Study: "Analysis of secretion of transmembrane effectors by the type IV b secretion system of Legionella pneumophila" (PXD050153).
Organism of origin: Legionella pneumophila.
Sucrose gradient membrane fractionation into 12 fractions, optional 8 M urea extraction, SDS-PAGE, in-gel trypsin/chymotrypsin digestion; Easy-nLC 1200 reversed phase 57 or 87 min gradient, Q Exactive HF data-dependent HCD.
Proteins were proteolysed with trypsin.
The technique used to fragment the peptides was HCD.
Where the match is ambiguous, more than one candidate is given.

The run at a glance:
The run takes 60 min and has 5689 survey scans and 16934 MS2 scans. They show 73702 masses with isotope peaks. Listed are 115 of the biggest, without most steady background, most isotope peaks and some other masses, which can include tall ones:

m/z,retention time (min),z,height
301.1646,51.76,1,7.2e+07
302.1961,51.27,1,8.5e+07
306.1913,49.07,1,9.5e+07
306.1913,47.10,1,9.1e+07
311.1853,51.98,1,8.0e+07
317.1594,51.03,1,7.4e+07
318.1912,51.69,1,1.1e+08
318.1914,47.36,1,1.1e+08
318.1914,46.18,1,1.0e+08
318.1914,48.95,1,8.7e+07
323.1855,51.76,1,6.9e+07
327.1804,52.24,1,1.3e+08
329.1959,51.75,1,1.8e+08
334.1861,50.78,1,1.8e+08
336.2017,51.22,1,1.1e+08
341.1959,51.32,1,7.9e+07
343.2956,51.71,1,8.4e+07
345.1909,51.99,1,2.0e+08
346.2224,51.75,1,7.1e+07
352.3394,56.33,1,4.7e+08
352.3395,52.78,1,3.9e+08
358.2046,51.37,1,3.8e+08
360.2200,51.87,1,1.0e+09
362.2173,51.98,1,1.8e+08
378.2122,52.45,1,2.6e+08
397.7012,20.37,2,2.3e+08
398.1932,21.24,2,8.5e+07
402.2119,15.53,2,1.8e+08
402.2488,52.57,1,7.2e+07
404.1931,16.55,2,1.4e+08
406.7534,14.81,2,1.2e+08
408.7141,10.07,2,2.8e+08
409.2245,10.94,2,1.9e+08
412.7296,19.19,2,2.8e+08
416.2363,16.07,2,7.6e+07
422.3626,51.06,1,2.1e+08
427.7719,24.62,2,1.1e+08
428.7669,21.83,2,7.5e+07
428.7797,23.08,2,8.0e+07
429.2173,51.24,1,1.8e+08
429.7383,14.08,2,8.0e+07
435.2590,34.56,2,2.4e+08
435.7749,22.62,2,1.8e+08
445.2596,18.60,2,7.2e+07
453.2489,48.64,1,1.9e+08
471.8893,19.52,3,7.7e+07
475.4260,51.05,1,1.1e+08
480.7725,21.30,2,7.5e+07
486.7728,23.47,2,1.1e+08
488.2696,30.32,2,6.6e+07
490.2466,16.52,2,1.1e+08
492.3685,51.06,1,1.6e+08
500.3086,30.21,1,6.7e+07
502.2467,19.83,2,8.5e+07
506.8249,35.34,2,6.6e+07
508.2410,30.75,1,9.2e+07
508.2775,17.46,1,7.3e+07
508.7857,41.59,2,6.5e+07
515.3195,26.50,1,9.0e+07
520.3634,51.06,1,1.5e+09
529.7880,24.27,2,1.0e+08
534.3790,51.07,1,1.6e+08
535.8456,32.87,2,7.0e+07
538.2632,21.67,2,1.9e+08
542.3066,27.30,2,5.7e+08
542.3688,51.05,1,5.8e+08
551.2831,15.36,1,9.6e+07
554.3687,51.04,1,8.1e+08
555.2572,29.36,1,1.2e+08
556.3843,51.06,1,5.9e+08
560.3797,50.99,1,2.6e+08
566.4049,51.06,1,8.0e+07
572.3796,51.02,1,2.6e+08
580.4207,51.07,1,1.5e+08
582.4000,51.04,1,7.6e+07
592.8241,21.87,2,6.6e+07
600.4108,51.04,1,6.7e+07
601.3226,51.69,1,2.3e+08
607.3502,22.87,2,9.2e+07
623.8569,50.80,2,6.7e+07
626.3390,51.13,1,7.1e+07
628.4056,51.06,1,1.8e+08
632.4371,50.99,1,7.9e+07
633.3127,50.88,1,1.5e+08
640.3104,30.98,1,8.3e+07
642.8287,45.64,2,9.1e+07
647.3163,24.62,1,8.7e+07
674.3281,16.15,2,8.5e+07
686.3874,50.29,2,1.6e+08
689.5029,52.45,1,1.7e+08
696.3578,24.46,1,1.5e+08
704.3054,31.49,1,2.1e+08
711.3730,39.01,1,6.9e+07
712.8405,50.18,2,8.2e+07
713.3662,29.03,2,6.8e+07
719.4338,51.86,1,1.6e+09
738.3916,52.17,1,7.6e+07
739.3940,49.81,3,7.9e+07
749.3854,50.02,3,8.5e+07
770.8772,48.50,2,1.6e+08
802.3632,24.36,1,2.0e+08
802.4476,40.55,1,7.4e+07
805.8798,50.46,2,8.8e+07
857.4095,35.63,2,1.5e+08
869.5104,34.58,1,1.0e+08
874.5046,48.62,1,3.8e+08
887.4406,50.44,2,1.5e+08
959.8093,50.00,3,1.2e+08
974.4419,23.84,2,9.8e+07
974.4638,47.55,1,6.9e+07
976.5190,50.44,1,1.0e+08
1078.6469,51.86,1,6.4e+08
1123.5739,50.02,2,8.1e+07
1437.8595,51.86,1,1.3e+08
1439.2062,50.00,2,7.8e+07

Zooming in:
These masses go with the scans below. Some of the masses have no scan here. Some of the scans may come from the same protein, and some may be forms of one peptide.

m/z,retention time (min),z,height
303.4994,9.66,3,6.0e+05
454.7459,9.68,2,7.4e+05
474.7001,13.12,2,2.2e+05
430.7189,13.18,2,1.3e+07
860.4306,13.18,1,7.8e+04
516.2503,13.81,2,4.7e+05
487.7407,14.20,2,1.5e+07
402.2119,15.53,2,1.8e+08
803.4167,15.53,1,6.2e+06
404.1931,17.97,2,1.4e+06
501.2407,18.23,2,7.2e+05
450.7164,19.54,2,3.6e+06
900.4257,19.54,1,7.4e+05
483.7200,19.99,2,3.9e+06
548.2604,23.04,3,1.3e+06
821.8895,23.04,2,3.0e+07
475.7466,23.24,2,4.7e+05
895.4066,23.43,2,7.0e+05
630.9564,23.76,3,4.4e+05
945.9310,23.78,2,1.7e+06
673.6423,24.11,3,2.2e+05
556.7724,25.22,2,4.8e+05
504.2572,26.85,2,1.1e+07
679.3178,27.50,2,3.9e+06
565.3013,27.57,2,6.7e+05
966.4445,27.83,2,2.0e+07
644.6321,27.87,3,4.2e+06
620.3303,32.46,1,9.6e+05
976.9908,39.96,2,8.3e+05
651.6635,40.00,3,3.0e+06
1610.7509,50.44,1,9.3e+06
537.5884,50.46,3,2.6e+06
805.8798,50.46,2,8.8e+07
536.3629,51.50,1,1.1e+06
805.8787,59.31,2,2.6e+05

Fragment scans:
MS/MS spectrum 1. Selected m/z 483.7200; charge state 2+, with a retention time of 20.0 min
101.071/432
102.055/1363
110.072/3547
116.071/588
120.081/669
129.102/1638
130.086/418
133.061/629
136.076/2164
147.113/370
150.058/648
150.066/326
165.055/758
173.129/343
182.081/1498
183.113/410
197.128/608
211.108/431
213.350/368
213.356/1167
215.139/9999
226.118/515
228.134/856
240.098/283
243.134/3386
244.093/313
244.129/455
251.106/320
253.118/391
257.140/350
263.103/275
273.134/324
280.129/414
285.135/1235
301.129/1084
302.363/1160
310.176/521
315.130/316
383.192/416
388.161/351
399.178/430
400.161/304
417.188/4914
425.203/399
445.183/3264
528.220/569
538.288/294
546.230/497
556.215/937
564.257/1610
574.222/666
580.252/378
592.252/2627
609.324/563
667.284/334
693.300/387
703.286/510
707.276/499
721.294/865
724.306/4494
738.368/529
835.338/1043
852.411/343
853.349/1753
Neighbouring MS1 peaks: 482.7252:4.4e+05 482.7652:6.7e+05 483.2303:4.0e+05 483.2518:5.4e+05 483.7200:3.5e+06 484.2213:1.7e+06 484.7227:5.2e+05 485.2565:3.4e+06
Interpreted peaks: 133.061 (y1) | 280.129 (y2) | 417.188 (y3) | 580.252 (y4) | 667.284 (y5) | 724.306 (y6) | 853.349 (y7) | 243.134 (b2) | 263.103 (y2-NH3) | 399.178 (y3-H2O) | 400.161 (y3-NH3) | 707.276 (y6-NH3) | 835.338 (y7-H2O) | 215.139 (a2) | 257.140 (int. HF-CO) | 273.134 (int. YH-CO) | 285.135 (int. HF) | 301.129 (int. YH) | 388.161 (int. SYH) | 445.183 (int. GSYH) | 102.055 (imm(E)) | 110.072 (imm(H)) | 120.081 (imm(F)) | 136.076 (imm(Y))
Ranked matches:
  LEGSYHFN - 0.99
Protein: Major outer membrane protein (lpg2961, Q5ZRC1)

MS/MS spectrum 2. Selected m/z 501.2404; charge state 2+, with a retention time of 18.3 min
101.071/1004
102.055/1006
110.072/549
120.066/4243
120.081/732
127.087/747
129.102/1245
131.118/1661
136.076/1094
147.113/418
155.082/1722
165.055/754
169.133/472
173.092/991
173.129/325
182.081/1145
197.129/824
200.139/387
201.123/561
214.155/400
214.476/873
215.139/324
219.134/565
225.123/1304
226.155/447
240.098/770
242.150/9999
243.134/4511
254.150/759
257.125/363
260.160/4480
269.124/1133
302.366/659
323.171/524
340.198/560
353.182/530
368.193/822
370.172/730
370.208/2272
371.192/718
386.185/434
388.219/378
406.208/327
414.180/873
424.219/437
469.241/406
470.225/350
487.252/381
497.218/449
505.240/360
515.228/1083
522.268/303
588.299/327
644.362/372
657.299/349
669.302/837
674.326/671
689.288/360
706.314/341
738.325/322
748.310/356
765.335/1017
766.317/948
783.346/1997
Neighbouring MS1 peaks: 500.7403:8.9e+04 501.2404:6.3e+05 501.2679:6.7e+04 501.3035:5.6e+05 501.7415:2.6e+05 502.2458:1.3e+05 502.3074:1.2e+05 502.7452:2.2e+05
Interpreted peaks: 120.066 (y1) | 219.134 (y2) | 487.252 (y5) | 588.299 (y6) | 155.082 (b2) | 254.150 (b3) | 414.180 (b4) | 515.228 (b5) | 669.302 (b7) | 783.346 (b8) | 102.055 (y1-H2O) | 201.123 (y2-H2O) | 469.241 (y5-H2O) | 470.225 (y5-NH3) | 497.218 (b5-H2O) | 765.335 (b8-H2O) | 766.317 (b8-NH3) | 127.087 (a2) | 226.155 (a3) | 386.185 (a4) | 269.124 (int. PGN) | 368.193 (int. PGNV) | 370.172 (int. TPGN)
Ranked matches:
  GPVC[Carbamidomethyl]TPGNVT - 0.99
Protein: Major outer membrane protein (lpg2961, Q5ZRC1)

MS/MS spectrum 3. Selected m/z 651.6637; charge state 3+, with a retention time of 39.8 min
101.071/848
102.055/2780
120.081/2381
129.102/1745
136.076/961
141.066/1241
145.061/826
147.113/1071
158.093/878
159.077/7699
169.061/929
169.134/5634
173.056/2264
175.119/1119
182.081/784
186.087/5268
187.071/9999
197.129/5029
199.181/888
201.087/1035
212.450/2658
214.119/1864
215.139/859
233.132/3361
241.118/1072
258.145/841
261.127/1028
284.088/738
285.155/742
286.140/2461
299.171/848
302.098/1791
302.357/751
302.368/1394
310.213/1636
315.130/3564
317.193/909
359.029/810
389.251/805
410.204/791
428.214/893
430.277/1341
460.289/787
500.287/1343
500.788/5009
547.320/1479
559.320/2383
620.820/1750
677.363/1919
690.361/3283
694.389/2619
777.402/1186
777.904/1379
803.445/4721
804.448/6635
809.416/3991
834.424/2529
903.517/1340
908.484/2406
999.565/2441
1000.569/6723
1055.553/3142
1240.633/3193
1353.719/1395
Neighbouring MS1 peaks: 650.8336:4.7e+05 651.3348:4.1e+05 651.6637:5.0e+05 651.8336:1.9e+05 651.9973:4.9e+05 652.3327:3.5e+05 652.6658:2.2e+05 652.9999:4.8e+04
Interpreted peaks: 147.113 (y1) | 389.251 (y3) | 460.289 (y4) | 547.320 (y5) | 694.389 (y6) | 809.416 (y7) | 908.484 (y8) | 1055.553 (y9) | 1240.633 (y11) | 620.820 (y11^2) | 1353.719 (y12) | 677.363 (y12^2) | 777.402 (y14^2) | 834.424 (y15^2) | 187.071 (b2) | 286.140 (b3) | 129.102 (y1-H2O) | 169.061 (b2-H2O) | 159.077 (a2) | 258.145 (a3) | 285.155 (int. AVN) | 299.171 (int. LGQ) | 315.130 (int. NAE) | 428.214 (int. NAEL) | 101.071 (imm(Q)) | 102.055 (imm(E)) | 120.081 (imm(F)) | 777.904 (y14^2 iso1)
Ranked matches:
  DAVNAELGQFVDFSANKK - 0.99
Protein: Major outer membrane protein (lpg2961, Q5ZRC1)

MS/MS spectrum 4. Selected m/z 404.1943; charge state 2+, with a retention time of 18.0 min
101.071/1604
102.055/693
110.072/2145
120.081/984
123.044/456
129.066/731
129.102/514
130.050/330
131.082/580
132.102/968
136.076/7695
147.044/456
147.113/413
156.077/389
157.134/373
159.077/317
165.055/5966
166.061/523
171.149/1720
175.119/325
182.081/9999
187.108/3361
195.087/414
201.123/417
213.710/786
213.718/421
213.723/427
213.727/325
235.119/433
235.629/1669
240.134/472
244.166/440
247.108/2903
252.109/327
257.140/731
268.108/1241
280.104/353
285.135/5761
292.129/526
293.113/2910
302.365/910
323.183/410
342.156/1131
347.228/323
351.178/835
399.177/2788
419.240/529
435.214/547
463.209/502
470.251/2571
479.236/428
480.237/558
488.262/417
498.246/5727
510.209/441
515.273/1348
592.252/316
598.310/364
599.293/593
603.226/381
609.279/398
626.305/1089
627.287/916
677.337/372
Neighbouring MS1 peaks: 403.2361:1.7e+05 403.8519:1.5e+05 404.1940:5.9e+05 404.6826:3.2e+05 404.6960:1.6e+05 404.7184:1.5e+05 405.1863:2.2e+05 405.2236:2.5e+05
Interpreted peaks: 182.081 (y1) | 285.135 (b2) | 342.156 (b3) | 399.177 (b4) | 498.246 (b5) | 626.305 (b6) | 292.129 (y2-H2O) | 293.113 (y2-NH3) | 480.237 (b5-H2O) | 609.279 (b6-NH3) | 257.140 (a2) | 470.251 (a5) | 598.310 (a6) | 195.087 (int. HG) | 252.109 (int. HGG) | 351.178 (int. HGGV) | 101.071 (imm(Q)) | 110.072 (imm(H)) | 120.081 (imm(F)) | 136.076 (imm(Y))
Ranked matches:
  FHGGVQY - 0.98
Protein: Major outer membrane protein (lpg2961, Q5ZRC1)

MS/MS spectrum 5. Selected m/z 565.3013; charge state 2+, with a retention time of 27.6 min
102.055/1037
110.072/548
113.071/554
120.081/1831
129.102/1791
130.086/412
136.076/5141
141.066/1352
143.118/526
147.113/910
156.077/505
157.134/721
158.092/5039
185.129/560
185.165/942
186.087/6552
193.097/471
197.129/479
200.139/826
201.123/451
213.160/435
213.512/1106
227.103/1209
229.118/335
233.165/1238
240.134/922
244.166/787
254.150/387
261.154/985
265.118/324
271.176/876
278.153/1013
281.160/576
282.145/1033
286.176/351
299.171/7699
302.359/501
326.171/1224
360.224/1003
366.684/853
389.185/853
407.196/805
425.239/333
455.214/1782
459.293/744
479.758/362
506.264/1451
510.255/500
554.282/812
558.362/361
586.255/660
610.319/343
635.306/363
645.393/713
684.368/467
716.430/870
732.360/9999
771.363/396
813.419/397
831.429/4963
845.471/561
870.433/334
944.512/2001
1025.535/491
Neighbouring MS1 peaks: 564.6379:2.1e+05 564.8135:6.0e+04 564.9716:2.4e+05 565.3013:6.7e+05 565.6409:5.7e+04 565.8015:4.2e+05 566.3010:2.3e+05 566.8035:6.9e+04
Interpreted peaks: 147.113 (y1) | 278.153 (y2) | 407.196 (y3) | 506.264 (y4) | 635.306 (y5) | 732.360 (y6) | 366.684 (y6^2) | 831.429 (y7) | 944.512 (y8) | 186.087 (b2) | 299.171 (b3) | 129.102 (y1-H2O) | 130.086 (y1-NH3) | 389.185 (y3-H2O) | 813.419 (y7-H2O) | 281.160 (b3-H2O) | 282.145 (b3-NH3) | 158.092 (a2) | 271.176 (a3) | 157.134 (int. AI-CO) | 185.129 (int. AI) | 185.165 (int. IV-CO) | 197.129 (int. VP) | 201.123 (int. EV-CO) | 213.160 (int. IV) | 227.103 (int. PE) | 229.118 (int. EV) | 326.171 (int. VPE) | 425.239 (int. VPEV) | 455.214 (int. PEVE) | 586.255 (int. PEVEM) | 102.055 (imm(E))
Ranked matches:
  NAIVPEVEMK - 0.99
Protein: a variant or close relative of Major outer membrane protein (lpg2961, Q5ZRC1)

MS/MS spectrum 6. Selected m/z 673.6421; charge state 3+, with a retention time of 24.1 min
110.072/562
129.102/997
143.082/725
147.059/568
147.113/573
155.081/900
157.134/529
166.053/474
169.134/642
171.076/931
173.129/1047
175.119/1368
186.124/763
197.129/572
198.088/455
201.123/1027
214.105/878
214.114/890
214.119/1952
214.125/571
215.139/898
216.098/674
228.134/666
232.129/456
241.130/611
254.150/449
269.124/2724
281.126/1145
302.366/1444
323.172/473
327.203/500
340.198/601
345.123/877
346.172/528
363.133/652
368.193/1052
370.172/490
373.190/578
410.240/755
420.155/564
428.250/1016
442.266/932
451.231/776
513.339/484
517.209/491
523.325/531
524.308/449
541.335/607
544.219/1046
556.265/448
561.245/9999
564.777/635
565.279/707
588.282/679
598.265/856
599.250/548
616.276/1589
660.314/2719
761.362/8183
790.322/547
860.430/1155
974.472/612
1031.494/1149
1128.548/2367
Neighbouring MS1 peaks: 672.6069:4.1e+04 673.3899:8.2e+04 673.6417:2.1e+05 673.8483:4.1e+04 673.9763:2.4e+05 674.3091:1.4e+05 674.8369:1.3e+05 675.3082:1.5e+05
Interpreted peaks: 175.119 (y1) | 561.245 (y4) | 281.126 (y4^2) | 660.314 (y5) | 761.362 (y6) | 860.430 (y7) | 974.472 (y8) | 1031.494 (y9) | 1128.548 (y10) | 564.777 (y10^2) | 790.322 (b8) | 544.219 (y4-NH3) | 556.265 (y10-NH3^2) | 370.172 (b5-CH4SO) | 155.081 (int. GP) | 169.134 (int. PV-CO) | 173.129 (int. VT-CO) | 186.124 (int. NV-CO) | 197.129 (int. PV) | 201.123 (int. VT) | 214.119 (int. NV) | 254.150 (int. GPV) | 269.124 (int. PGN) | 363.133 (int. GTM[Oxidation]G) | 368.193 (int. PGNV) | 565.279 (y10^2 iso1)
Ranked matches:
  AGTM[Oxidation]GPVC[Carbamidomethyl]TPGNVTVPC[Carbamidomethyl]ER - 0.99
Protein: Major outer membrane protein (lpg2961, Q5ZRC1)

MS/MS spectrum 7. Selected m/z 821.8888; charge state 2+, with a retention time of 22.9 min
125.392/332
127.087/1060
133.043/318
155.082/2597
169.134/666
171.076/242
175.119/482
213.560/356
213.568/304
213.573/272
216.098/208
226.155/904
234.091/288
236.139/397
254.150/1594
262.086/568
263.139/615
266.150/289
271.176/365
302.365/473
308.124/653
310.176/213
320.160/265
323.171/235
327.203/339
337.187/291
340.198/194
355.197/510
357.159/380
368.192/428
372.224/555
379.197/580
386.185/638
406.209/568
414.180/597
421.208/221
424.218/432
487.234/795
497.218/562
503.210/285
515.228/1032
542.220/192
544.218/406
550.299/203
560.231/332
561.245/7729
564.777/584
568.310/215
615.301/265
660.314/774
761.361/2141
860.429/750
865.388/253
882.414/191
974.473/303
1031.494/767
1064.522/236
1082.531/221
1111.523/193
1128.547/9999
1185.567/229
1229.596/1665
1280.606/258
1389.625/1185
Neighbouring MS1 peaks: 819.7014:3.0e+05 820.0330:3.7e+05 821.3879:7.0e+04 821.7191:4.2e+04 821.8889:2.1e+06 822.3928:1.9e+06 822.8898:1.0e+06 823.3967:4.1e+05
Against scan 2, the neutral mass is about 641.30 Da heavier. Recurring here: that scan's b2, b3, b4 and b5. Shifted by that mass: that scan's y1 to 761.361 (y6 here), y2 to 860.429 (y7 here), y5 to 1128.547 (y10 here), y6 to 1229.596 (y11 here).
Interpreted peaks: 175.119 (y1) | 561.245 (y4) | 660.314 (y5) | 761.361 (y6) | 860.429 (y7) | 974.473 (y8) | 1031.494 (y9) | 1128.547 (y10) | 564.777 (y10^2) | 1229.596 (y11) | 615.301 (y11^2) | 1389.625 (y12) | 155.082 (b2) | 254.150 (b3) | 414.180 (b4) | 515.228 (b5) | 882.414 (b9) | 1082.531 (b11) | 544.218 (y4-NH3) | 1111.523 (y10-NH3) | 236.139 (b3-H2O) | 497.218 (b5-H2O) | 865.388 (b9-NH3) | 1064.522 (b11-H2O) | 127.087 (a2) | 226.155 (a3) | 386.185 (a4) | 487.234 (a5) | 234.091 (int. C[Carbamidomethyl]T-CO) | 262.086 (int. C[Carbamidomethyl]T) | 357.159 (int. PVC[Carbamidomethyl]) | 368.192 (int. PGNV) | 568.310 (int. PGNVTV) | 133.043 (imm(C(cam)))
Ranked matches:
  GPVC[Carbamidomethyl]TPGNVTVPC[Carbamidomethyl]ER - 0.99
Protein: Major outer membrane protein (lpg2961, Q5ZRC1)

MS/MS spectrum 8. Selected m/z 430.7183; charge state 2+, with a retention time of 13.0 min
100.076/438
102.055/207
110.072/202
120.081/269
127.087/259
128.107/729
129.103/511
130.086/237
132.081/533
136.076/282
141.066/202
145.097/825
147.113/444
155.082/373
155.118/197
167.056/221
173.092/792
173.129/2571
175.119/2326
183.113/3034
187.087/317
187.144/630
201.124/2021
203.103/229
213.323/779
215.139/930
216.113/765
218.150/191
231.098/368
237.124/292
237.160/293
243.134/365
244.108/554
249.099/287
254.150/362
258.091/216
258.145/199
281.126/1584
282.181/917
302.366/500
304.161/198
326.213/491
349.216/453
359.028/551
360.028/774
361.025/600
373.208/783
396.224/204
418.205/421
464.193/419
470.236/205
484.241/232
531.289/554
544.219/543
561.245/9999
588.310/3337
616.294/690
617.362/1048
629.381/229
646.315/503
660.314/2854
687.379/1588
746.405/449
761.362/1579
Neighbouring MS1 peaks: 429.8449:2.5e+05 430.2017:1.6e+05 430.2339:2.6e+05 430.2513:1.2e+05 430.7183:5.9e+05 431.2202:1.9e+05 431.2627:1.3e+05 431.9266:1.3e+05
Compared with scan 7, this peptide measures about 782.34 Da lighter. Recurring here: that scan's y1, y4, y5 and y6.
Interpreted peaks: 175.119 (y1) | 304.161 (y2) | 464.193 (y3) | 561.245 (y4) | 281.126 (y4^2) | 660.314 (y5) | 761.362 (y6) | 201.124 (b2) | 544.219 (y4-NH3) | 183.113 (b2-H2O) | 282.181 (b3-H2O) | 173.129 (a2) | 258.091 (int. PC[Carbamidomethyl]) | 102.055 (imm(E))
Ranked matches:
  VTVPC[Carbamidomethyl]ER - 0.99
Protein: Major outer membrane protein (lpg2961, Q5ZRC1)

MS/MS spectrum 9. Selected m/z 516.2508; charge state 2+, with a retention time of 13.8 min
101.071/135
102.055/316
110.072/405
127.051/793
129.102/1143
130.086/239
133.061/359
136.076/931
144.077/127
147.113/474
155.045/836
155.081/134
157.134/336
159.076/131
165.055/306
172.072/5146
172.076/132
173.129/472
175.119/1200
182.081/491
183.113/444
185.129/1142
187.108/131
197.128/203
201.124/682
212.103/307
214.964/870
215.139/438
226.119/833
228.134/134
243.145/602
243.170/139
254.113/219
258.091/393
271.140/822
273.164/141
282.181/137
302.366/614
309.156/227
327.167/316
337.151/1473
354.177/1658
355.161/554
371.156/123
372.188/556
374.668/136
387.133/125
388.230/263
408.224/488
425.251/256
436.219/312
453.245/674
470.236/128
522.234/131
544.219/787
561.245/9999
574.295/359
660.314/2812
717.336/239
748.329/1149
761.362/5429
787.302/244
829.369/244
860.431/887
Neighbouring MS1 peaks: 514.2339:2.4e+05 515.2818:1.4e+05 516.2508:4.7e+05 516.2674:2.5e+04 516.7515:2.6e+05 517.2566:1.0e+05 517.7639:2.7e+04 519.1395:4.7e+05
Against scan 8, the neutral mass is about 171.07 Da heavier. Shared peaks include scan 8's y1, y4, y5 and y6. Shifted by that mass: scan 8's b2 to 372.188 (b4 here).
Interpreted peaks: 175.119 (y1) | 561.245 (y4) | 660.314 (y5) | 761.362 (y6) | 860.431 (y7) | 172.072 (b2) | 271.140 (b3) | 372.188 (b4) | 544.219 (y4-NH3) | 155.045 (b2-NH3) | 254.113 (b3-NH3) | 354.177 (b4-H2O) | 355.161 (b4-NH3) | 453.245 (b5-H2O) | 144.077 (a2) | 243.145 (a3) | 173.129 (int. VT-CO) | 183.113 (int. VT-H2O) | 197.128 (int. VP) | 201.124 (int. VT) | 258.091 (int. PC[Carbamidomethyl]) | 387.133 (int. PC[Carbamidomethyl]E) | 102.055 (imm(E))
Ranked matches:
  GNVTVPC[Carbamidomethyl]ER - 0.99
Protein: Major outer membrane protein (lpg2961, Q5ZRC1)

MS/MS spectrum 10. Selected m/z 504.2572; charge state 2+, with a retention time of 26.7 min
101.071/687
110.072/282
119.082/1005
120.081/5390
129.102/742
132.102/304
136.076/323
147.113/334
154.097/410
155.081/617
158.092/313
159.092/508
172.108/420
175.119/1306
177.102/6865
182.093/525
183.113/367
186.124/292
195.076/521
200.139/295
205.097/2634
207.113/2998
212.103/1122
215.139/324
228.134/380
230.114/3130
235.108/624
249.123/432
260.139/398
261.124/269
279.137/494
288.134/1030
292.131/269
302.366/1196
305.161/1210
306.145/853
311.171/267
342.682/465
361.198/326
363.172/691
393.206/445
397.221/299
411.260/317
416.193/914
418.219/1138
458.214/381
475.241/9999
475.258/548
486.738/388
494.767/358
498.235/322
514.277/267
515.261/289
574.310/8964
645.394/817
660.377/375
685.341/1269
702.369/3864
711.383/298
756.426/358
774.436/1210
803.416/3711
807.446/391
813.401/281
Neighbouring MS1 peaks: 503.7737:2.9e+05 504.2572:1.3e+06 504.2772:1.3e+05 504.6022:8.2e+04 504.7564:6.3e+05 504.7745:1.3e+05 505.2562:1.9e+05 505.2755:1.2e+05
Interpreted peaks: 175.119 (y1) | 361.198 (y2) | 418.219 (y3) | 475.241 (y4) | 574.310 (y5) | 702.369 (y6) | 803.416 (y7) | 205.097 (b2) | 306.145 (b3) | 158.092 (y1-NH3) | 458.214 (y4-NH3) | 685.341 (y6-NH3) | 393.206 (y7-H2O^2) | 288.134 (b3-H2O) | 416.193 (b4-H2O) | 515.261 (b5-H2O) | 177.102 (a2) | 200.139 (int. QV-CO) | 212.103 (int. TQ-H2O) | 228.134 (int. QV) | 230.114 (int. TQ) | 249.123 (int. FT) | 101.071 (imm(Q)) | 120.081 (imm(F)) | 159.092 (imm(W))
Ranked matches:
  GFTQVGGWR - 0.99
Protein: Major outer membrane protein (lpg2961, Q5ZRC1)

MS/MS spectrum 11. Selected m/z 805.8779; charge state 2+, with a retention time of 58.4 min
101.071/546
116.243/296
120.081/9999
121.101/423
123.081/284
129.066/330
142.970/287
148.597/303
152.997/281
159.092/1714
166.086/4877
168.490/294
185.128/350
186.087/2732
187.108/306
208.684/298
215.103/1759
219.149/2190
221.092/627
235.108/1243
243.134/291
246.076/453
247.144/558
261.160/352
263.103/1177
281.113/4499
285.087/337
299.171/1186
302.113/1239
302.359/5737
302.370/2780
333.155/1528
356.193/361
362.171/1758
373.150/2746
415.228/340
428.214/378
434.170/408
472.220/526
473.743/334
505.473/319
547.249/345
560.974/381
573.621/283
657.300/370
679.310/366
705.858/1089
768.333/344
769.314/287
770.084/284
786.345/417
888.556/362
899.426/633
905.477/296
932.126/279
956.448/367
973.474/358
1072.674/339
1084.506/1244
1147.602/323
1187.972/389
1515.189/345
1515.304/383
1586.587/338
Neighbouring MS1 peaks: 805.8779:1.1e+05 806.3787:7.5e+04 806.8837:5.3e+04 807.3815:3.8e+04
Interpreted peaks: 166.086 (y1) | 281.113 (y2) | 302.113 (b2) | 373.150 (b3) | 472.220 (b4) | 657.300 (b6) | 786.345 (b7) | 899.426 (b8) | 956.448 (b9) | 1084.506 (b10) | 263.103 (y2-H2O) | 362.171 (y3-H2O) | 768.333 (b7-H2O) | 769.314 (b7-NH3) | 186.087 (int. NA) | 187.108 (int. VD-CO) | 215.103 (int. VD) | 219.149 (int. FV-CO) | 243.134 (int. EL) | 247.144 (int. FV) | 299.171 (int. LGQ) | 333.155 (int. GQF) | 356.193 (int. AVNA) | 428.214 (int. NAEL) | 101.071 (imm(Q)) | 120.081 (imm(F)) | 159.092 (imm(W))
Ranked matches:
  WDAVNAELGQFVDF - 0.99
Protein: Major outer membrane protein (lpg2961, Q5ZRC1)

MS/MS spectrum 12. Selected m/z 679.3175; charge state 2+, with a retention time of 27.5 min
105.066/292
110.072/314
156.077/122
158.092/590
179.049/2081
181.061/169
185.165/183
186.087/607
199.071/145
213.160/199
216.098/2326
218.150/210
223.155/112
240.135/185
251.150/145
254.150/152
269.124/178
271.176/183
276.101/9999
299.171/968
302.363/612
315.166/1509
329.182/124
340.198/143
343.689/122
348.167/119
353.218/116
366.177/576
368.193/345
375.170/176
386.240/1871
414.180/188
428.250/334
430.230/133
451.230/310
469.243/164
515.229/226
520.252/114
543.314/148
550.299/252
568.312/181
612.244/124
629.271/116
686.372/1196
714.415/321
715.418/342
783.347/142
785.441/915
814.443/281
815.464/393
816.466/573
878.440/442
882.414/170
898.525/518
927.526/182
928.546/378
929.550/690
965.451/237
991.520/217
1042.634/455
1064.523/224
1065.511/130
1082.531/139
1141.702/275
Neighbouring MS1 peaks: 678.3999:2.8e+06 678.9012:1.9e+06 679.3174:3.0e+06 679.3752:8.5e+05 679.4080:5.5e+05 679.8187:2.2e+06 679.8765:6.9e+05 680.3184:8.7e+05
Relative to scan 7, this peptide measures about 285.14 Da lighter. Recurring here: scan 7's b3, b4, b5, b9 and b11. Shifted by that mass: scan 7's y4 to 276.101 (y2 here), y5 to 375.170 (y3 here).
Interpreted peaks: 179.049 (y1) | 276.101 (y2) | 375.170 (y3) | 254.150 (b3) | 414.180 (b4) | 515.229 (b5) | 783.347 (b8) | 882.414 (b9) | 1082.531 (b11) | 965.451 (b10-H2O) | 1064.523 (b11-H2O) | 1065.511 (b11-NH3) | 269.124 (int. PGN) | 315.166 (int. NVT) | 368.193 (int. PGNV) | 469.243 (int. PGNVT) | 568.312 (int. PGNVTV)
Ranked matches:
  GPVC[Carbamidomethyl]TPGNVTVPC[Carbamidomethyl] - 0.99
Protein: Major outer membrane protein (lpg2961, Q5ZRC1)

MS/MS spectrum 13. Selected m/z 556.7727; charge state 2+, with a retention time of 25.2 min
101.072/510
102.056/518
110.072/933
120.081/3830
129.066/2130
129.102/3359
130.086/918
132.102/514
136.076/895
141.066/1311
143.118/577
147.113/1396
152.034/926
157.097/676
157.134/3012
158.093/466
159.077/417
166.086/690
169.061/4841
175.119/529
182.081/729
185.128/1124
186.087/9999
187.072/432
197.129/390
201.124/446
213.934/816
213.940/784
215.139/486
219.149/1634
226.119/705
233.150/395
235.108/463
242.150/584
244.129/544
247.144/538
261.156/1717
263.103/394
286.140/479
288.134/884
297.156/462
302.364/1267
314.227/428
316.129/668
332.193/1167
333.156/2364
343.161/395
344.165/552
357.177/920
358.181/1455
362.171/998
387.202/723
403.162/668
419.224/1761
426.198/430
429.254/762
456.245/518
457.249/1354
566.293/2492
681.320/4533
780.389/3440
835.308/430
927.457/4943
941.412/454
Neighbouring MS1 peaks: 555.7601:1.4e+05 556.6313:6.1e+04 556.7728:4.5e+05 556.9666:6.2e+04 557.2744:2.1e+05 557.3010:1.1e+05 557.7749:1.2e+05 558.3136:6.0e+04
Interpreted peaks: 147.113 (y1) | 261.156 (y2) | 332.193 (y3) | 419.224 (y4) | 566.293 (y5) | 681.320 (y6) | 780.389 (y7) | 927.457 (y8) | 186.087 (b2) | 333.156 (b3) | 129.102 (y1-H2O) | 130.086 (y1-NH3) | 244.129 (y2-NH3) | 169.061 (b2-NH3) | 316.129 (b3-NH3) | 158.093 (a2) | 141.066 (int. SA-H2O) | 159.077 (int. SA) | 219.149 (int. FV-CO) | 235.108 (int. FS) | 247.144 (int. FV) | 263.103 (int. DF) | 362.171 (int. FVD) | 101.072 (imm(Q)) | 120.081 (imm(F))
Ranked matches:
  GQFVDFSANK - 0.99
Protein: Major outer membrane protein (lpg2961, Q5ZRC1)

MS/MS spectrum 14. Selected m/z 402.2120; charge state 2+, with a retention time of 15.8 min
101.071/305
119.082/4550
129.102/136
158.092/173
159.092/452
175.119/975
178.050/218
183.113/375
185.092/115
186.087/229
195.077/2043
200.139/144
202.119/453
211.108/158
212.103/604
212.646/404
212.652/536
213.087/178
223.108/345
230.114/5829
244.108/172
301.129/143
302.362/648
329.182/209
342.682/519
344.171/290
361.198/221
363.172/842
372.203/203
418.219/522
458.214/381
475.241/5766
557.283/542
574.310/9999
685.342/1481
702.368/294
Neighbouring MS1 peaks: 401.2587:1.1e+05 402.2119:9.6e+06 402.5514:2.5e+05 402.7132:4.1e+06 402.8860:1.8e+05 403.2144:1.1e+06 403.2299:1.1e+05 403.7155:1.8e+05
Against scan 10, the neutral mass is about 204.09 Da lighter. The peaks in common include that scan's y1, y2, y3, y4, y5 and y6.
Interpreted peaks: 175.119 (y1) | 361.198 (y2) | 418.219 (y3) | 475.241 (y4) | 574.310 (y5) | 702.368 (y6) | 230.114 (b2) | 329.182 (b3) | 158.092 (y1-NH3) | 344.171 (y2-NH3) | 458.214 (y4-NH3) | 557.283 (y5-NH3) | 685.342 (y6-NH3) | 212.103 (b2-H2O) | 213.087 (b2-NH3) | 202.119 (a2) | 244.108 (int. GW) | 301.129 (int. GGW) | 101.071 (imm(Q)) | 159.092 (imm(W))
Ranked matches:
  TQVGGWR - 0.99
Protein: Major outer membrane protein (lpg2961, Q5ZRC1)

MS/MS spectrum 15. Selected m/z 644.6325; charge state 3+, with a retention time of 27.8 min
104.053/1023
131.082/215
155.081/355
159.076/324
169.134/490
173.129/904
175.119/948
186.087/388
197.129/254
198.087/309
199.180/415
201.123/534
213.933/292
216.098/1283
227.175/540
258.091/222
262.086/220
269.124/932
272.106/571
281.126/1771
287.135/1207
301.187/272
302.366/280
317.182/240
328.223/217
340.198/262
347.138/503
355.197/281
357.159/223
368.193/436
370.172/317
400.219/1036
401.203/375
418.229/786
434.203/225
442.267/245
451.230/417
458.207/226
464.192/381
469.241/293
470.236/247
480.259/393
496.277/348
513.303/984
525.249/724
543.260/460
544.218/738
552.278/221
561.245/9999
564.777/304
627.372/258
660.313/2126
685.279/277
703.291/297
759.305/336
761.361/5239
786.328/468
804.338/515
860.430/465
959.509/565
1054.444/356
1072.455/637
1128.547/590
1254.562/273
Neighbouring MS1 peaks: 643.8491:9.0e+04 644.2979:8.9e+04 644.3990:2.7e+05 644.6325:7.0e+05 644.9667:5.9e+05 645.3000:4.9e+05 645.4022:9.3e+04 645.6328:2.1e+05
Against scan 7, the neutral mass is about 289.11 Da heavier. The peaks in common include scan 7's y1, y4, y5, y6, y7, y10 and y10^2. Shifted by that mass: that scan's b3 to 543.260 (b6 here), b4 to 703.291 (b7 here), b5 to 804.338 (b8 here).
Interpreted peaks: 175.119 (y1) | 464.192 (y3) | 561.245 (y4) | 281.126 (y4^2) | 660.313 (y5) | 761.361 (y6) | 860.430 (y7) | 1128.547 (y10) | 564.777 (y10^2) | 159.076 (b2) | 347.138 (b4) | 543.260 (b6) | 703.291 (b7) | 804.338 (b8) | 1072.455 (b11) | 287.135 (y2-NH3) | 544.218 (y4-NH3) | 272.106 (b3-H2O) | 525.249 (b6-H2O) | 685.279 (b7-H2O) | 786.328 (b8-H2O) | 1054.444 (b11-H2O) | 1254.562 (b13-H2O) | 131.082 (a2) | 155.081 (int. GP) | 169.134 (int. PV-CO) | 173.129 (int. VT-CO) | 197.129 (int. PV) | 201.123 (int. VT) | 258.091 (int. PC[Carbamidomethyl]) | 262.086 (int. C[Carbamidomethyl]T) | 269.124 (int. PGN) | 357.159 (int. PVC[Carbamidomethyl]) | 368.193 (int. PGNV) | 370.172 (int. TPGN) | 458.207 (int. PVC[Carbamidomethyl]T) | 469.241 (int. PGNVT) | 104.053 (imm(M))
Ranked matches:
  GTMGPVC[Carbamidomethyl]TPGNVTVPC[Carbamidomethyl]ER - 0.99
Protein: Major outer membrane protein (lpg2961, Q5ZRC1)

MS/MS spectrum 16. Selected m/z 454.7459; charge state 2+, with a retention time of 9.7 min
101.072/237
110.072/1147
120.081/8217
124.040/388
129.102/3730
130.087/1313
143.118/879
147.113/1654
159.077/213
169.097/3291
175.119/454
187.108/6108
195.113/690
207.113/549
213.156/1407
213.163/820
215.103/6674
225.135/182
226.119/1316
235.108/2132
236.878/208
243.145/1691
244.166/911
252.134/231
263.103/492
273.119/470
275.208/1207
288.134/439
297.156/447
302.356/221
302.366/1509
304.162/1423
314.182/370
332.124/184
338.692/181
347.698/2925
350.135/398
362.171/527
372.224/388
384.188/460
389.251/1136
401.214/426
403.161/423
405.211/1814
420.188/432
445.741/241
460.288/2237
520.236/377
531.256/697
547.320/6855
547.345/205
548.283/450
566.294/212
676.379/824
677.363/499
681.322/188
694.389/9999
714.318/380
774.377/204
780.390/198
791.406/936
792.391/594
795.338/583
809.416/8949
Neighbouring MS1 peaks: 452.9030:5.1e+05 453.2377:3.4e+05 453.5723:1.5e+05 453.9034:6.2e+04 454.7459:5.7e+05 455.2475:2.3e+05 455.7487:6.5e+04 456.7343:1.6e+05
Compared with scan 3, the neutral mass is about 1044.49 Da lighter. Recurring here: scan 3's y1, y3, y4, y5, y6 and y7.
Interpreted peaks: 147.113 (y1) | 275.208 (y2) | 389.251 (y3) | 460.288 (y4) | 547.320 (y5) | 694.389 (y6) | 347.698 (y6^2) | 809.416 (y7) | 405.211 (y7^2) | 215.103 (b2) | 362.171 (b3) | 520.236 (b5) | 129.102 (y1-H2O) | 130.087 (y1-NH3) | 372.224 (y3-NH3) | 676.379 (y6-H2O) | 677.363 (y6-NH3) | 338.692 (y6-H2O^2) | 791.406 (y7-H2O) | 792.391 (y7-NH3) | 187.108 (a2) | 445.741 (parent-H2O^2) | 159.077 (int. SA) | 207.113 (int. FS-CO) | 235.108 (int. FS) | 243.145 (int. NK) | 263.103 (int. DF) | 273.119 (int. SAN) | 314.182 (int. ANK) | 332.124 (int. DFS-H2O) | 350.135 (int. DFS) | 401.214 (int. SANK) | 420.188 (int. FSAN) | 120.081 (imm(F))
Ranked matches:
  VDFSANKK - 0.99
Protein: Major outer membrane protein (lpg2961, Q5ZRC1)

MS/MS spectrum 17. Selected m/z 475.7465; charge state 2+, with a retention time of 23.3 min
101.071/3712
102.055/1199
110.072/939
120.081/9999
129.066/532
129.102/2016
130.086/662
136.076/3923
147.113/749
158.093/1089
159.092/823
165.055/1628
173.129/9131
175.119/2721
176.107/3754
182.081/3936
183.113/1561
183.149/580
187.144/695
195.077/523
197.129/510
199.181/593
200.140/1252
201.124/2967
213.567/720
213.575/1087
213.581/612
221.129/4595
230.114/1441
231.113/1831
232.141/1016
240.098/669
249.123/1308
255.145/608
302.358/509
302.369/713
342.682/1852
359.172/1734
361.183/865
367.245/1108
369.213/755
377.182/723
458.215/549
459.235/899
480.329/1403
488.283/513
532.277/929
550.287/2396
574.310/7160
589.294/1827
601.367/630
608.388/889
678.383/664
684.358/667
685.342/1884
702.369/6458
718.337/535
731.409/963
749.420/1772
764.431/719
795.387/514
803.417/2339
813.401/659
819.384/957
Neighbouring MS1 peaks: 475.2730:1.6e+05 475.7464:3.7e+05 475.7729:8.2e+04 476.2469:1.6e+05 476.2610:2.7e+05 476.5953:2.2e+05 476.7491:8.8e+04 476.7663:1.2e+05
Against scan 10, this peptide measures about 57.02 Da lighter. Shared peaks include scan 10's y1, y5, y6 and y7. Shifted by that mass: that scan's b3 to 249.123 (b2 here).
Interpreted peaks: 175.119 (y1) | 574.310 (y5) | 702.369 (y6) | 803.417 (y7) | 249.123 (b2) | 377.182 (b3) | 158.093 (y1-NH3) | 458.215 (y4-NH3) | 685.342 (y6-NH3) | 231.113 (b2-H2O) | 359.172 (b3-H2O) | 221.129 (a2) | 101.071 (imm(Q)) | 120.081 (imm(F)) | 159.092 (imm(W))
Ranked matches:
  FTQVGGWR - 0.98
Protein: Major outer membrane protein (lpg2961, Q5ZRC1)

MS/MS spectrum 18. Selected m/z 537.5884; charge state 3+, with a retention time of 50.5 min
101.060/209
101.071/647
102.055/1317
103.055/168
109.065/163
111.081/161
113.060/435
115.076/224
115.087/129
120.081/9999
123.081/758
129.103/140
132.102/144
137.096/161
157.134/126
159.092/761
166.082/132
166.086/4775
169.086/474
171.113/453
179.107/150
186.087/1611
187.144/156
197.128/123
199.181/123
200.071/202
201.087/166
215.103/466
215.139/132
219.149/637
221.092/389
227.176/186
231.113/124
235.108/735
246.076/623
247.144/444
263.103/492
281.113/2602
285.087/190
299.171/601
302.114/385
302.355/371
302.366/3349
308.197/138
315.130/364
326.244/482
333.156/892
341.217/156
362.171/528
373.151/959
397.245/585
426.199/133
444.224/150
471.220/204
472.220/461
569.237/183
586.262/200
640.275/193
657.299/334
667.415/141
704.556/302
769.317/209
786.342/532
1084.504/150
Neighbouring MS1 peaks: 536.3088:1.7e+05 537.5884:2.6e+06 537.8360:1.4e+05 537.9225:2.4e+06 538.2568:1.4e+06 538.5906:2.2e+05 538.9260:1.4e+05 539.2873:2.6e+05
The same neutral mass as scan 11, in a different charge state, but 8 min earlier. Recurring here: scan 11's b2, b3, b4, b6, b7, b10, y1 and y2.
Interpreted peaks: 166.086 (y1) | 281.113 (y2) | 302.114 (b2) | 373.151 (b3) | 472.220 (b4) | 586.262 (b5) | 657.299 (b6) | 786.342 (b7) | 1084.504 (b10) | 263.103 (y2-H2O) | 362.171 (y3-H2O) | 569.237 (b5-NH3) | 640.275 (b6-NH3) | 769.317 (b7-NH3) | 444.224 (a4) | 171.113 (int. AV) | 186.087 (int. NA) | 201.087 (int. AE) | 215.103 (int. VD) | 219.149 (int. FV-CO) | 247.144 (int. FV) | 299.171 (int. LGQ) | 315.130 (int. NAE) | 333.156 (int. GQF) | 101.071 (imm(Q)) | 102.055 (imm(E)) | 120.081 (imm(F)) | 159.092 (imm(W))
Ranked matches:
  WDAVNAELGQFVDF - 0.99
Protein: Major outer membrane protein (lpg2961, Q5ZRC1)

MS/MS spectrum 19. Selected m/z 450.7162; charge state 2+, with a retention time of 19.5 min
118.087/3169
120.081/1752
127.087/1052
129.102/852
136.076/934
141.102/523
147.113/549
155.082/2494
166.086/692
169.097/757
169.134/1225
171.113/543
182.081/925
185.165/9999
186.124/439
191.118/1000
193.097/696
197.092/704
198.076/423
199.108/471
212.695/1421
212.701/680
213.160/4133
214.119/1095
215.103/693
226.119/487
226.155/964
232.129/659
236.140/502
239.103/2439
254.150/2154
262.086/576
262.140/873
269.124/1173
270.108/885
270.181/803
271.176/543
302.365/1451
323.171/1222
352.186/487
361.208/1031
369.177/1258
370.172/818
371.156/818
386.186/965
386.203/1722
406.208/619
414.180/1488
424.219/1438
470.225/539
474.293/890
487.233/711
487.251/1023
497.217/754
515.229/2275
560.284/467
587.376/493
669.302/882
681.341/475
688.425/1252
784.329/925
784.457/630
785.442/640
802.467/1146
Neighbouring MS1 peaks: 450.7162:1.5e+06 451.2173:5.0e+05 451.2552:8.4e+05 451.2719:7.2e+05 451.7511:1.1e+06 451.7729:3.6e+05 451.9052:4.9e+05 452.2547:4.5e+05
Compared with scan 2, this peptide measures about 101.05 Da lighter. Recurring here: that scan's b2, b3, b4, b5 and b7. Shifted by that mass: that scan's y2 to 118.087 (y1 here), y5 to 386.203 (y4 here), y6 to 487.251 (y5 here).
Interpreted peaks: 118.087 (y1) | 232.129 (y2) | 386.203 (y4) | 487.251 (y5) | 155.082 (b2) | 254.150 (b3) | 414.180 (b4) | 515.229 (b5) | 669.302 (b7) | 214.119 (y2-H2O) | 215.103 (y2-NH3) | 369.177 (y4-NH3) | 470.225 (y5-NH3) | 236.140 (b3-H2O) | 497.217 (b5-H2O) | 127.087 (a2) | 226.155 (a3) | 386.186 (a4) | 487.233 (a5) | 269.124 (int. PGN) | 370.172 (int. TPGN)
Ranked matches:
  GPVC[Carbamidomethyl]TPGNV - 0.99
Protein: Major outer membrane protein (lpg2961, Q5ZRC1)

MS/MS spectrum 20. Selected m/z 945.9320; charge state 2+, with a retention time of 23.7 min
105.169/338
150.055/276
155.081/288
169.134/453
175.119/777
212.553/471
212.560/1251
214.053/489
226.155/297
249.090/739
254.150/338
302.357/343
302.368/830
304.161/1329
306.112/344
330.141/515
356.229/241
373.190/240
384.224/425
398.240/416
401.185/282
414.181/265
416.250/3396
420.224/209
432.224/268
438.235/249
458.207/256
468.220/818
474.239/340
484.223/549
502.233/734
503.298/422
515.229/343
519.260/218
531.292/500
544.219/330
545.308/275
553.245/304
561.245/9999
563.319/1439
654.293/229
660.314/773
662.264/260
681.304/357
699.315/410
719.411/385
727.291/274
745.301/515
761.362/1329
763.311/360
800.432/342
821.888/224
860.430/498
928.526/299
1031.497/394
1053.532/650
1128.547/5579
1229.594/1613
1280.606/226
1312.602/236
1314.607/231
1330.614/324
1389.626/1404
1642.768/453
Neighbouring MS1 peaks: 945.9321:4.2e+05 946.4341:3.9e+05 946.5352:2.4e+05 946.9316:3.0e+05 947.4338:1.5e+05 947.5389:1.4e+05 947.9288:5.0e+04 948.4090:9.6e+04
Relative to scan 6, this peptide measures about 128.06 Da lighter. Shared peaks include scan 6's y1, y4, y5, y6, y7, y9 and y10. Shifted by that mass: that scan's b8 to 662.264 (b6 here).
Interpreted peaks: 175.119 (y1) | 304.161 (y2) | 561.245 (y4) | 660.314 (y5) | 761.362 (y6) | 860.430 (y7) | 1031.497 (y9) | 1128.547 (y10) | 1229.594 (y11) | 1389.626 (y12) | 1642.768 (y15) | 821.888 (y15^2) | 249.090 (b2) | 306.112 (b3) | 502.233 (b5) | 662.264 (b6) | 763.311 (b7) | 1330.614 (b13) | 544.219 (y4-NH3) | 438.235 (b5-CH4SO) | 484.223 (b5-H2O) | 699.315 (b7-CH4SO) | 745.301 (b7-H2O) | 1312.602 (b13-H2O) | 474.239 (a5) | 155.081 (int. GP) | 254.150 (int. GPV) | 401.185 (int. M[Oxidation]GPV) | 414.181 (int. GPVC[Carbamidomethyl]) | 458.207 (int. PVC[Carbamidomethyl]T)
Ranked matches:
  TM[Oxidation]GPVC[Carbamidomethyl]TPGNVTVPC[Carbamidomethyl]ER - 0.99
Protein: Major outer membrane protein (lpg2961, Q5ZRC1)

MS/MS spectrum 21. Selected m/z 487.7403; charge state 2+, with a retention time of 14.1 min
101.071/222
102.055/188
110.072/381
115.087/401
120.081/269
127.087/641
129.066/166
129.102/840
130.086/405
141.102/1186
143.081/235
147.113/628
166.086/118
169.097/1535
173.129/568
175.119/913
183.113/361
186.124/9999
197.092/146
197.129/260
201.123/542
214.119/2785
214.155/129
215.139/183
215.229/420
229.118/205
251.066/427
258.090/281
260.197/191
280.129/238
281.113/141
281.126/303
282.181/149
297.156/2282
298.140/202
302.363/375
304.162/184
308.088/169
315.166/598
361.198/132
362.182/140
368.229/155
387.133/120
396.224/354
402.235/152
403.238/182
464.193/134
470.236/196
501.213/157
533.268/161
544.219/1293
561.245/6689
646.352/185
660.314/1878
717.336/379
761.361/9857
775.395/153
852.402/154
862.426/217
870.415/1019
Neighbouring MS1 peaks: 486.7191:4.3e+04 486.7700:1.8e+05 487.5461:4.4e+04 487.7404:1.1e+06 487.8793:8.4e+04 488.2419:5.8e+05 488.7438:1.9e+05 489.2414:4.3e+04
Relative to scan 9, this peptide measures about 57.02 Da lighter. The peaks in common include that scan's y1, y4, y5 and y6. Shifted by that mass: that scan's b3 to 214.119 (b2 here), b4 to 315.166 (b3 here).
Interpreted peaks: 175.119 (y1) | 304.162 (y2) | 464.193 (y3) | 561.245 (y4) | 281.126 (y4^2) | 660.314 (y5) | 761.361 (y6) | 214.119 (b2) | 315.166 (b3) | 544.219 (y4-NH3) | 197.092 (b2-NH3) | 297.156 (b3-H2O) | 298.140 (b3-NH3) | 396.224 (b4-H2O) | 186.124 (a2) | 173.129 (int. VT-CO) | 183.113 (int. VT-H2O) | 197.129 (int. VP) | 201.123 (int. VT) | 258.090 (int. PC[Carbamidomethyl]) | 387.133 (int. PC[Carbamidomethyl]E) | 102.055 (imm(E))
Ranked matches:
  NVTVPC[Carbamidomethyl]ER - 0.99
Protein: Major outer membrane protein (lpg2961, Q5ZRC1)

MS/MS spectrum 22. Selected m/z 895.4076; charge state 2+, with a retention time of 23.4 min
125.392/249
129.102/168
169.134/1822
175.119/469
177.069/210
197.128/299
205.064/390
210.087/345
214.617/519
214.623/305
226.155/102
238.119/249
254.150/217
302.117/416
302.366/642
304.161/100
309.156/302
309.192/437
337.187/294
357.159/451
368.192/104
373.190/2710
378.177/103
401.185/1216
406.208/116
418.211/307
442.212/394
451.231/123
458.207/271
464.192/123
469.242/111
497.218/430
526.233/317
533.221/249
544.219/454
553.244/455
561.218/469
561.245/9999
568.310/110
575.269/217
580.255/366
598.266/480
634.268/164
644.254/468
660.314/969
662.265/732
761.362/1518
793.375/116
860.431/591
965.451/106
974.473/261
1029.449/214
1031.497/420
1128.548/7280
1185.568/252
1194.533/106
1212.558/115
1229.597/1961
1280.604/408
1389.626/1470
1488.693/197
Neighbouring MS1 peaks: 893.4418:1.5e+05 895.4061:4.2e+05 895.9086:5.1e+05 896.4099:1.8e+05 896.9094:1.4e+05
Relative to scan 20, this peptide measures about 101.05 Da lighter. Recurring here: that scan's y4, y5, y6, y7, y9, y10, y11 and y12. Shifted by that mass: that scan's b3 to 205.064 (b2 here), b5 to 401.185 (b4 here), b6 to 561.218 (b5 here), b7 to 662.265 (b6 here).
Interpreted peaks: 175.119 (y1) | 304.161 (y2) | 464.192 (y3) | 561.245 (y4) | 660.314 (y5) | 761.362 (y6) | 860.431 (y7) | 974.473 (y8) | 1031.497 (y9) | 1128.548 (y10) | 1229.597 (y11) | 1389.626 (y12) | 1488.693 (y13) | 793.375 (y14^2) | 205.064 (b2) | 302.117 (b3) | 401.185 (b4) | 561.218 (b5) | 662.265 (b6) | 1029.449 (b10) | 544.219 (y4-NH3) | 238.119 (b3-CH4SO) | 337.187 (b4-CH4SO) | 497.218 (b5-CH4SO) | 598.266 (b6-CH4SO) | 644.254 (b6-H2O) | 965.451 (b10-CH4SO) | 177.069 (a2) | 373.190 (a4) | 533.221 (a5) | 634.268 (a6) | 169.134 (int. PV-CO) | 197.128 (int. PV) | 254.150 (int. GPV) | 357.159 (int. PVC[Carbamidomethyl]) | 368.192 (int. PGNV) | 458.207 (int. PVC[Carbamidomethyl]T) | 469.242 (int. PGNVT) | 568.310 (int. PGNVTV)
Ranked matches:
  M[Oxidation]GPVC[Carbamidomethyl]TPGNVTVPC[Carbamidomethyl]ER - 0.99
Protein: Major outer membrane protein (lpg2961, Q5ZRC1)

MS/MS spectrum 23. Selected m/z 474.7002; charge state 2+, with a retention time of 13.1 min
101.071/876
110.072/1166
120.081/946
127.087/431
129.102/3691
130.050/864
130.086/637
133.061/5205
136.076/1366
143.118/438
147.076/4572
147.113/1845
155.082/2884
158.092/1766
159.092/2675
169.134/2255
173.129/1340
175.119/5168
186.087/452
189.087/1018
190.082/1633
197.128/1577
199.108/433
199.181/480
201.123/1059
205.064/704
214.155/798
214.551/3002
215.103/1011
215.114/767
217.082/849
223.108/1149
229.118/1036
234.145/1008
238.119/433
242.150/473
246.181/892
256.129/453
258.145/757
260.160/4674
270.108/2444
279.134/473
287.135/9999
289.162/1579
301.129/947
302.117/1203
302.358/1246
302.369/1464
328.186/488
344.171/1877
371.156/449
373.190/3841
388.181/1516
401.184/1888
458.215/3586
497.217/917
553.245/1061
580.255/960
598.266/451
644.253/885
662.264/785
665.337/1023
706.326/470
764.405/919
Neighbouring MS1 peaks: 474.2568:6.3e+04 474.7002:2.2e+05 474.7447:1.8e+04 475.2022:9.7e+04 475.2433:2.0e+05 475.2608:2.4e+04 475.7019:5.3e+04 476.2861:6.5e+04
Relative to scan 22, this peptide measures about 841.41 Da lighter. Shared peaks include scan 22's b2, b3, b4 and b6. Shifted by that mass: that scan's y8 to 133.061 (y1 here), y9 to 190.082 (y2 here), y10 to 287.135 (y3 here), y11 to 388.181 (y4 here).
Interpreted peaks: 133.061 (y1) | 190.082 (y2) | 287.135 (y3) | 388.181 (y4) | 205.064 (b2) | 302.117 (b3) | 401.184 (b4) | 662.264 (b6) | 270.108 (y3-NH3) | 371.156 (y4-NH3) | 238.119 (b3-CH4SO) | 497.217 (b5-CH4SO) | 598.266 (b6-CH4SO) | 644.253 (b6-H2O) | 373.190 (a4) | 256.129 (int. TPG)
Ranked matches:
  M[Oxidation]GPVC[Carbamidomethyl]TPGN - 0.99
Protein: Major outer membrane protein (lpg2961, Q5ZRC1)

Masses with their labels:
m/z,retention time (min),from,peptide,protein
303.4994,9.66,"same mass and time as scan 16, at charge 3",VDFSANKK,Major outer membrane protein (Q5ZRC1)
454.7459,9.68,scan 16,VDFSANKK,Major outer membrane protein (Q5ZRC1)
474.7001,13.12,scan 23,M[Oxidation]GPVC[Carbamidomethyl]TPGN,Major outer membrane protein (Q5ZRC1)
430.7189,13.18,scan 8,VTVPC[Carbamidomethyl]ER,Major outer membrane protein (Q5ZRC1)
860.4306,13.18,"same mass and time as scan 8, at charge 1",VTVPC[Carbamidomethyl]ER,Major outer membrane protein (Q5ZRC1)
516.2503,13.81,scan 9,GNVTVPC[Carbamidomethyl]ER,Major outer membrane protein (Q5ZRC1)
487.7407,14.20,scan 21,NVTVPC[Carbamidomethyl]ER,Major outer membrane protein (Q5ZRC1)
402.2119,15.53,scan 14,TQVGGWR,Major outer membrane protein (Q5ZRC1)
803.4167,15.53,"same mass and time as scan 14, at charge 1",TQVGGWR,Major outer membrane protein (Q5ZRC1)
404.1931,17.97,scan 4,FHGGVQY,Major outer membrane protein (Q5ZRC1)
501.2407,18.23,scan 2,GPVC[Carbamidomethyl]TPGNVT,Major outer membrane protein (Q5ZRC1)
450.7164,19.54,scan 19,GPVC[Carbamidomethyl]TPGNV,Major outer membrane protein (Q5ZRC1)
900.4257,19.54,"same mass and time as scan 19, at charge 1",GPVC[Carbamidomethyl]TPGNV,Major outer membrane protein (Q5ZRC1)
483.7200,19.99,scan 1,LEGSYHFN,Major outer membrane protein (Q5ZRC1)
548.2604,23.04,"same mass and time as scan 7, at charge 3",GPVC[Carbamidomethyl]TPGNVTVPC[Carbamidomethyl]ER,Major outer membrane protein (Q5ZRC1)
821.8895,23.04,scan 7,GPVC[Carbamidomethyl]TPGNVTVPC[Carbamidomethyl]ER,Major outer membrane protein (Q5ZRC1)
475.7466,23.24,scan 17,FTQVGGWR,Major outer membrane protein (Q5ZRC1)
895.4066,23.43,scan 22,M[Oxidation]GPVC[Carbamidomethyl]TPGNVTVPC[Carbamidomethyl]ER,Major outer membrane protein (Q5ZRC1)
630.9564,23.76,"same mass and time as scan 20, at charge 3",TM[Oxidation]GPVC[Carbamidomethyl]TPGNVTVPC[Carbamidomethyl]ER,Major outer membrane protein (Q5ZRC1)
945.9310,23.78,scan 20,TM[Oxidation]GPVC[Carbamidomethyl]TPGNVTVPC[Carbamidomethyl]ER,Major outer membrane protein (Q5ZRC1)
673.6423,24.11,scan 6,AGTM[Oxidation]GPVC[Carbamidomethyl]TPGNVTVPC[Carbamidomethyl]ER,Major outer membrane protein (Q5ZRC1)
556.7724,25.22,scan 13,GQFVDFSANK,Major outer membrane protein (Q5ZRC1)
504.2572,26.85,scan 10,GFTQVGGWR,Major outer membrane protein (Q5ZRC1)
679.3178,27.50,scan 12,GPVC[Carbamidomethyl]TPGNVTVPC[Carbamidomethyl],Major outer membrane protein (Q5ZRC1)
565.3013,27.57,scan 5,NAIVPEVEMK,a variant or close relative of Major outer membrane protein (Q5ZRC1)
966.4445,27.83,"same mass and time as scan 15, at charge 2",GTMGPVC[Carbamidomethyl]TPGNVTVPC[Carbamidomethyl]ER,Major outer membrane protein (Q5ZRC1)
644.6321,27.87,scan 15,GTMGPVC[Carbamidomethyl]TPGNVTVPC[Carbamidomethyl]ER,Major outer membrane protein (Q5ZRC1)
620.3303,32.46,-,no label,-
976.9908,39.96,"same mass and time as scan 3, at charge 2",DAVNAELGQFVDFSANKK,Major outer membrane protein (Q5ZRC1)
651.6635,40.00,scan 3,DAVNAELGQFVDFSANKK,Major outer membrane protein (Q5ZRC1)
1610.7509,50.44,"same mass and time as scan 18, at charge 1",WDAVNAELGQFVDF,Major outer membrane protein (Q5ZRC1)
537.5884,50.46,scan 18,WDAVNAELGQFVDF,Major outer membrane protein (Q5ZRC1)
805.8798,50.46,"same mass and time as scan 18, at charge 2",WDAVNAELGQFVDF,Major outer membrane protein (Q5ZRC1)
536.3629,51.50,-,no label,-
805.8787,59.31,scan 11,WDAVNAELGQFVDF,Major outer membrane protein (Q5ZRC1)

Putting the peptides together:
- Scans 1, 2, 3, 4, 5, 6, 7, 8, 9, 10, 11, 12, 13, 14, 15, 16, 17, 18, 19, 20, 21, 22 and 23: 22 peptides of Major outer membrane protein (lpg2961, Q5ZRC1) or of its close relatives.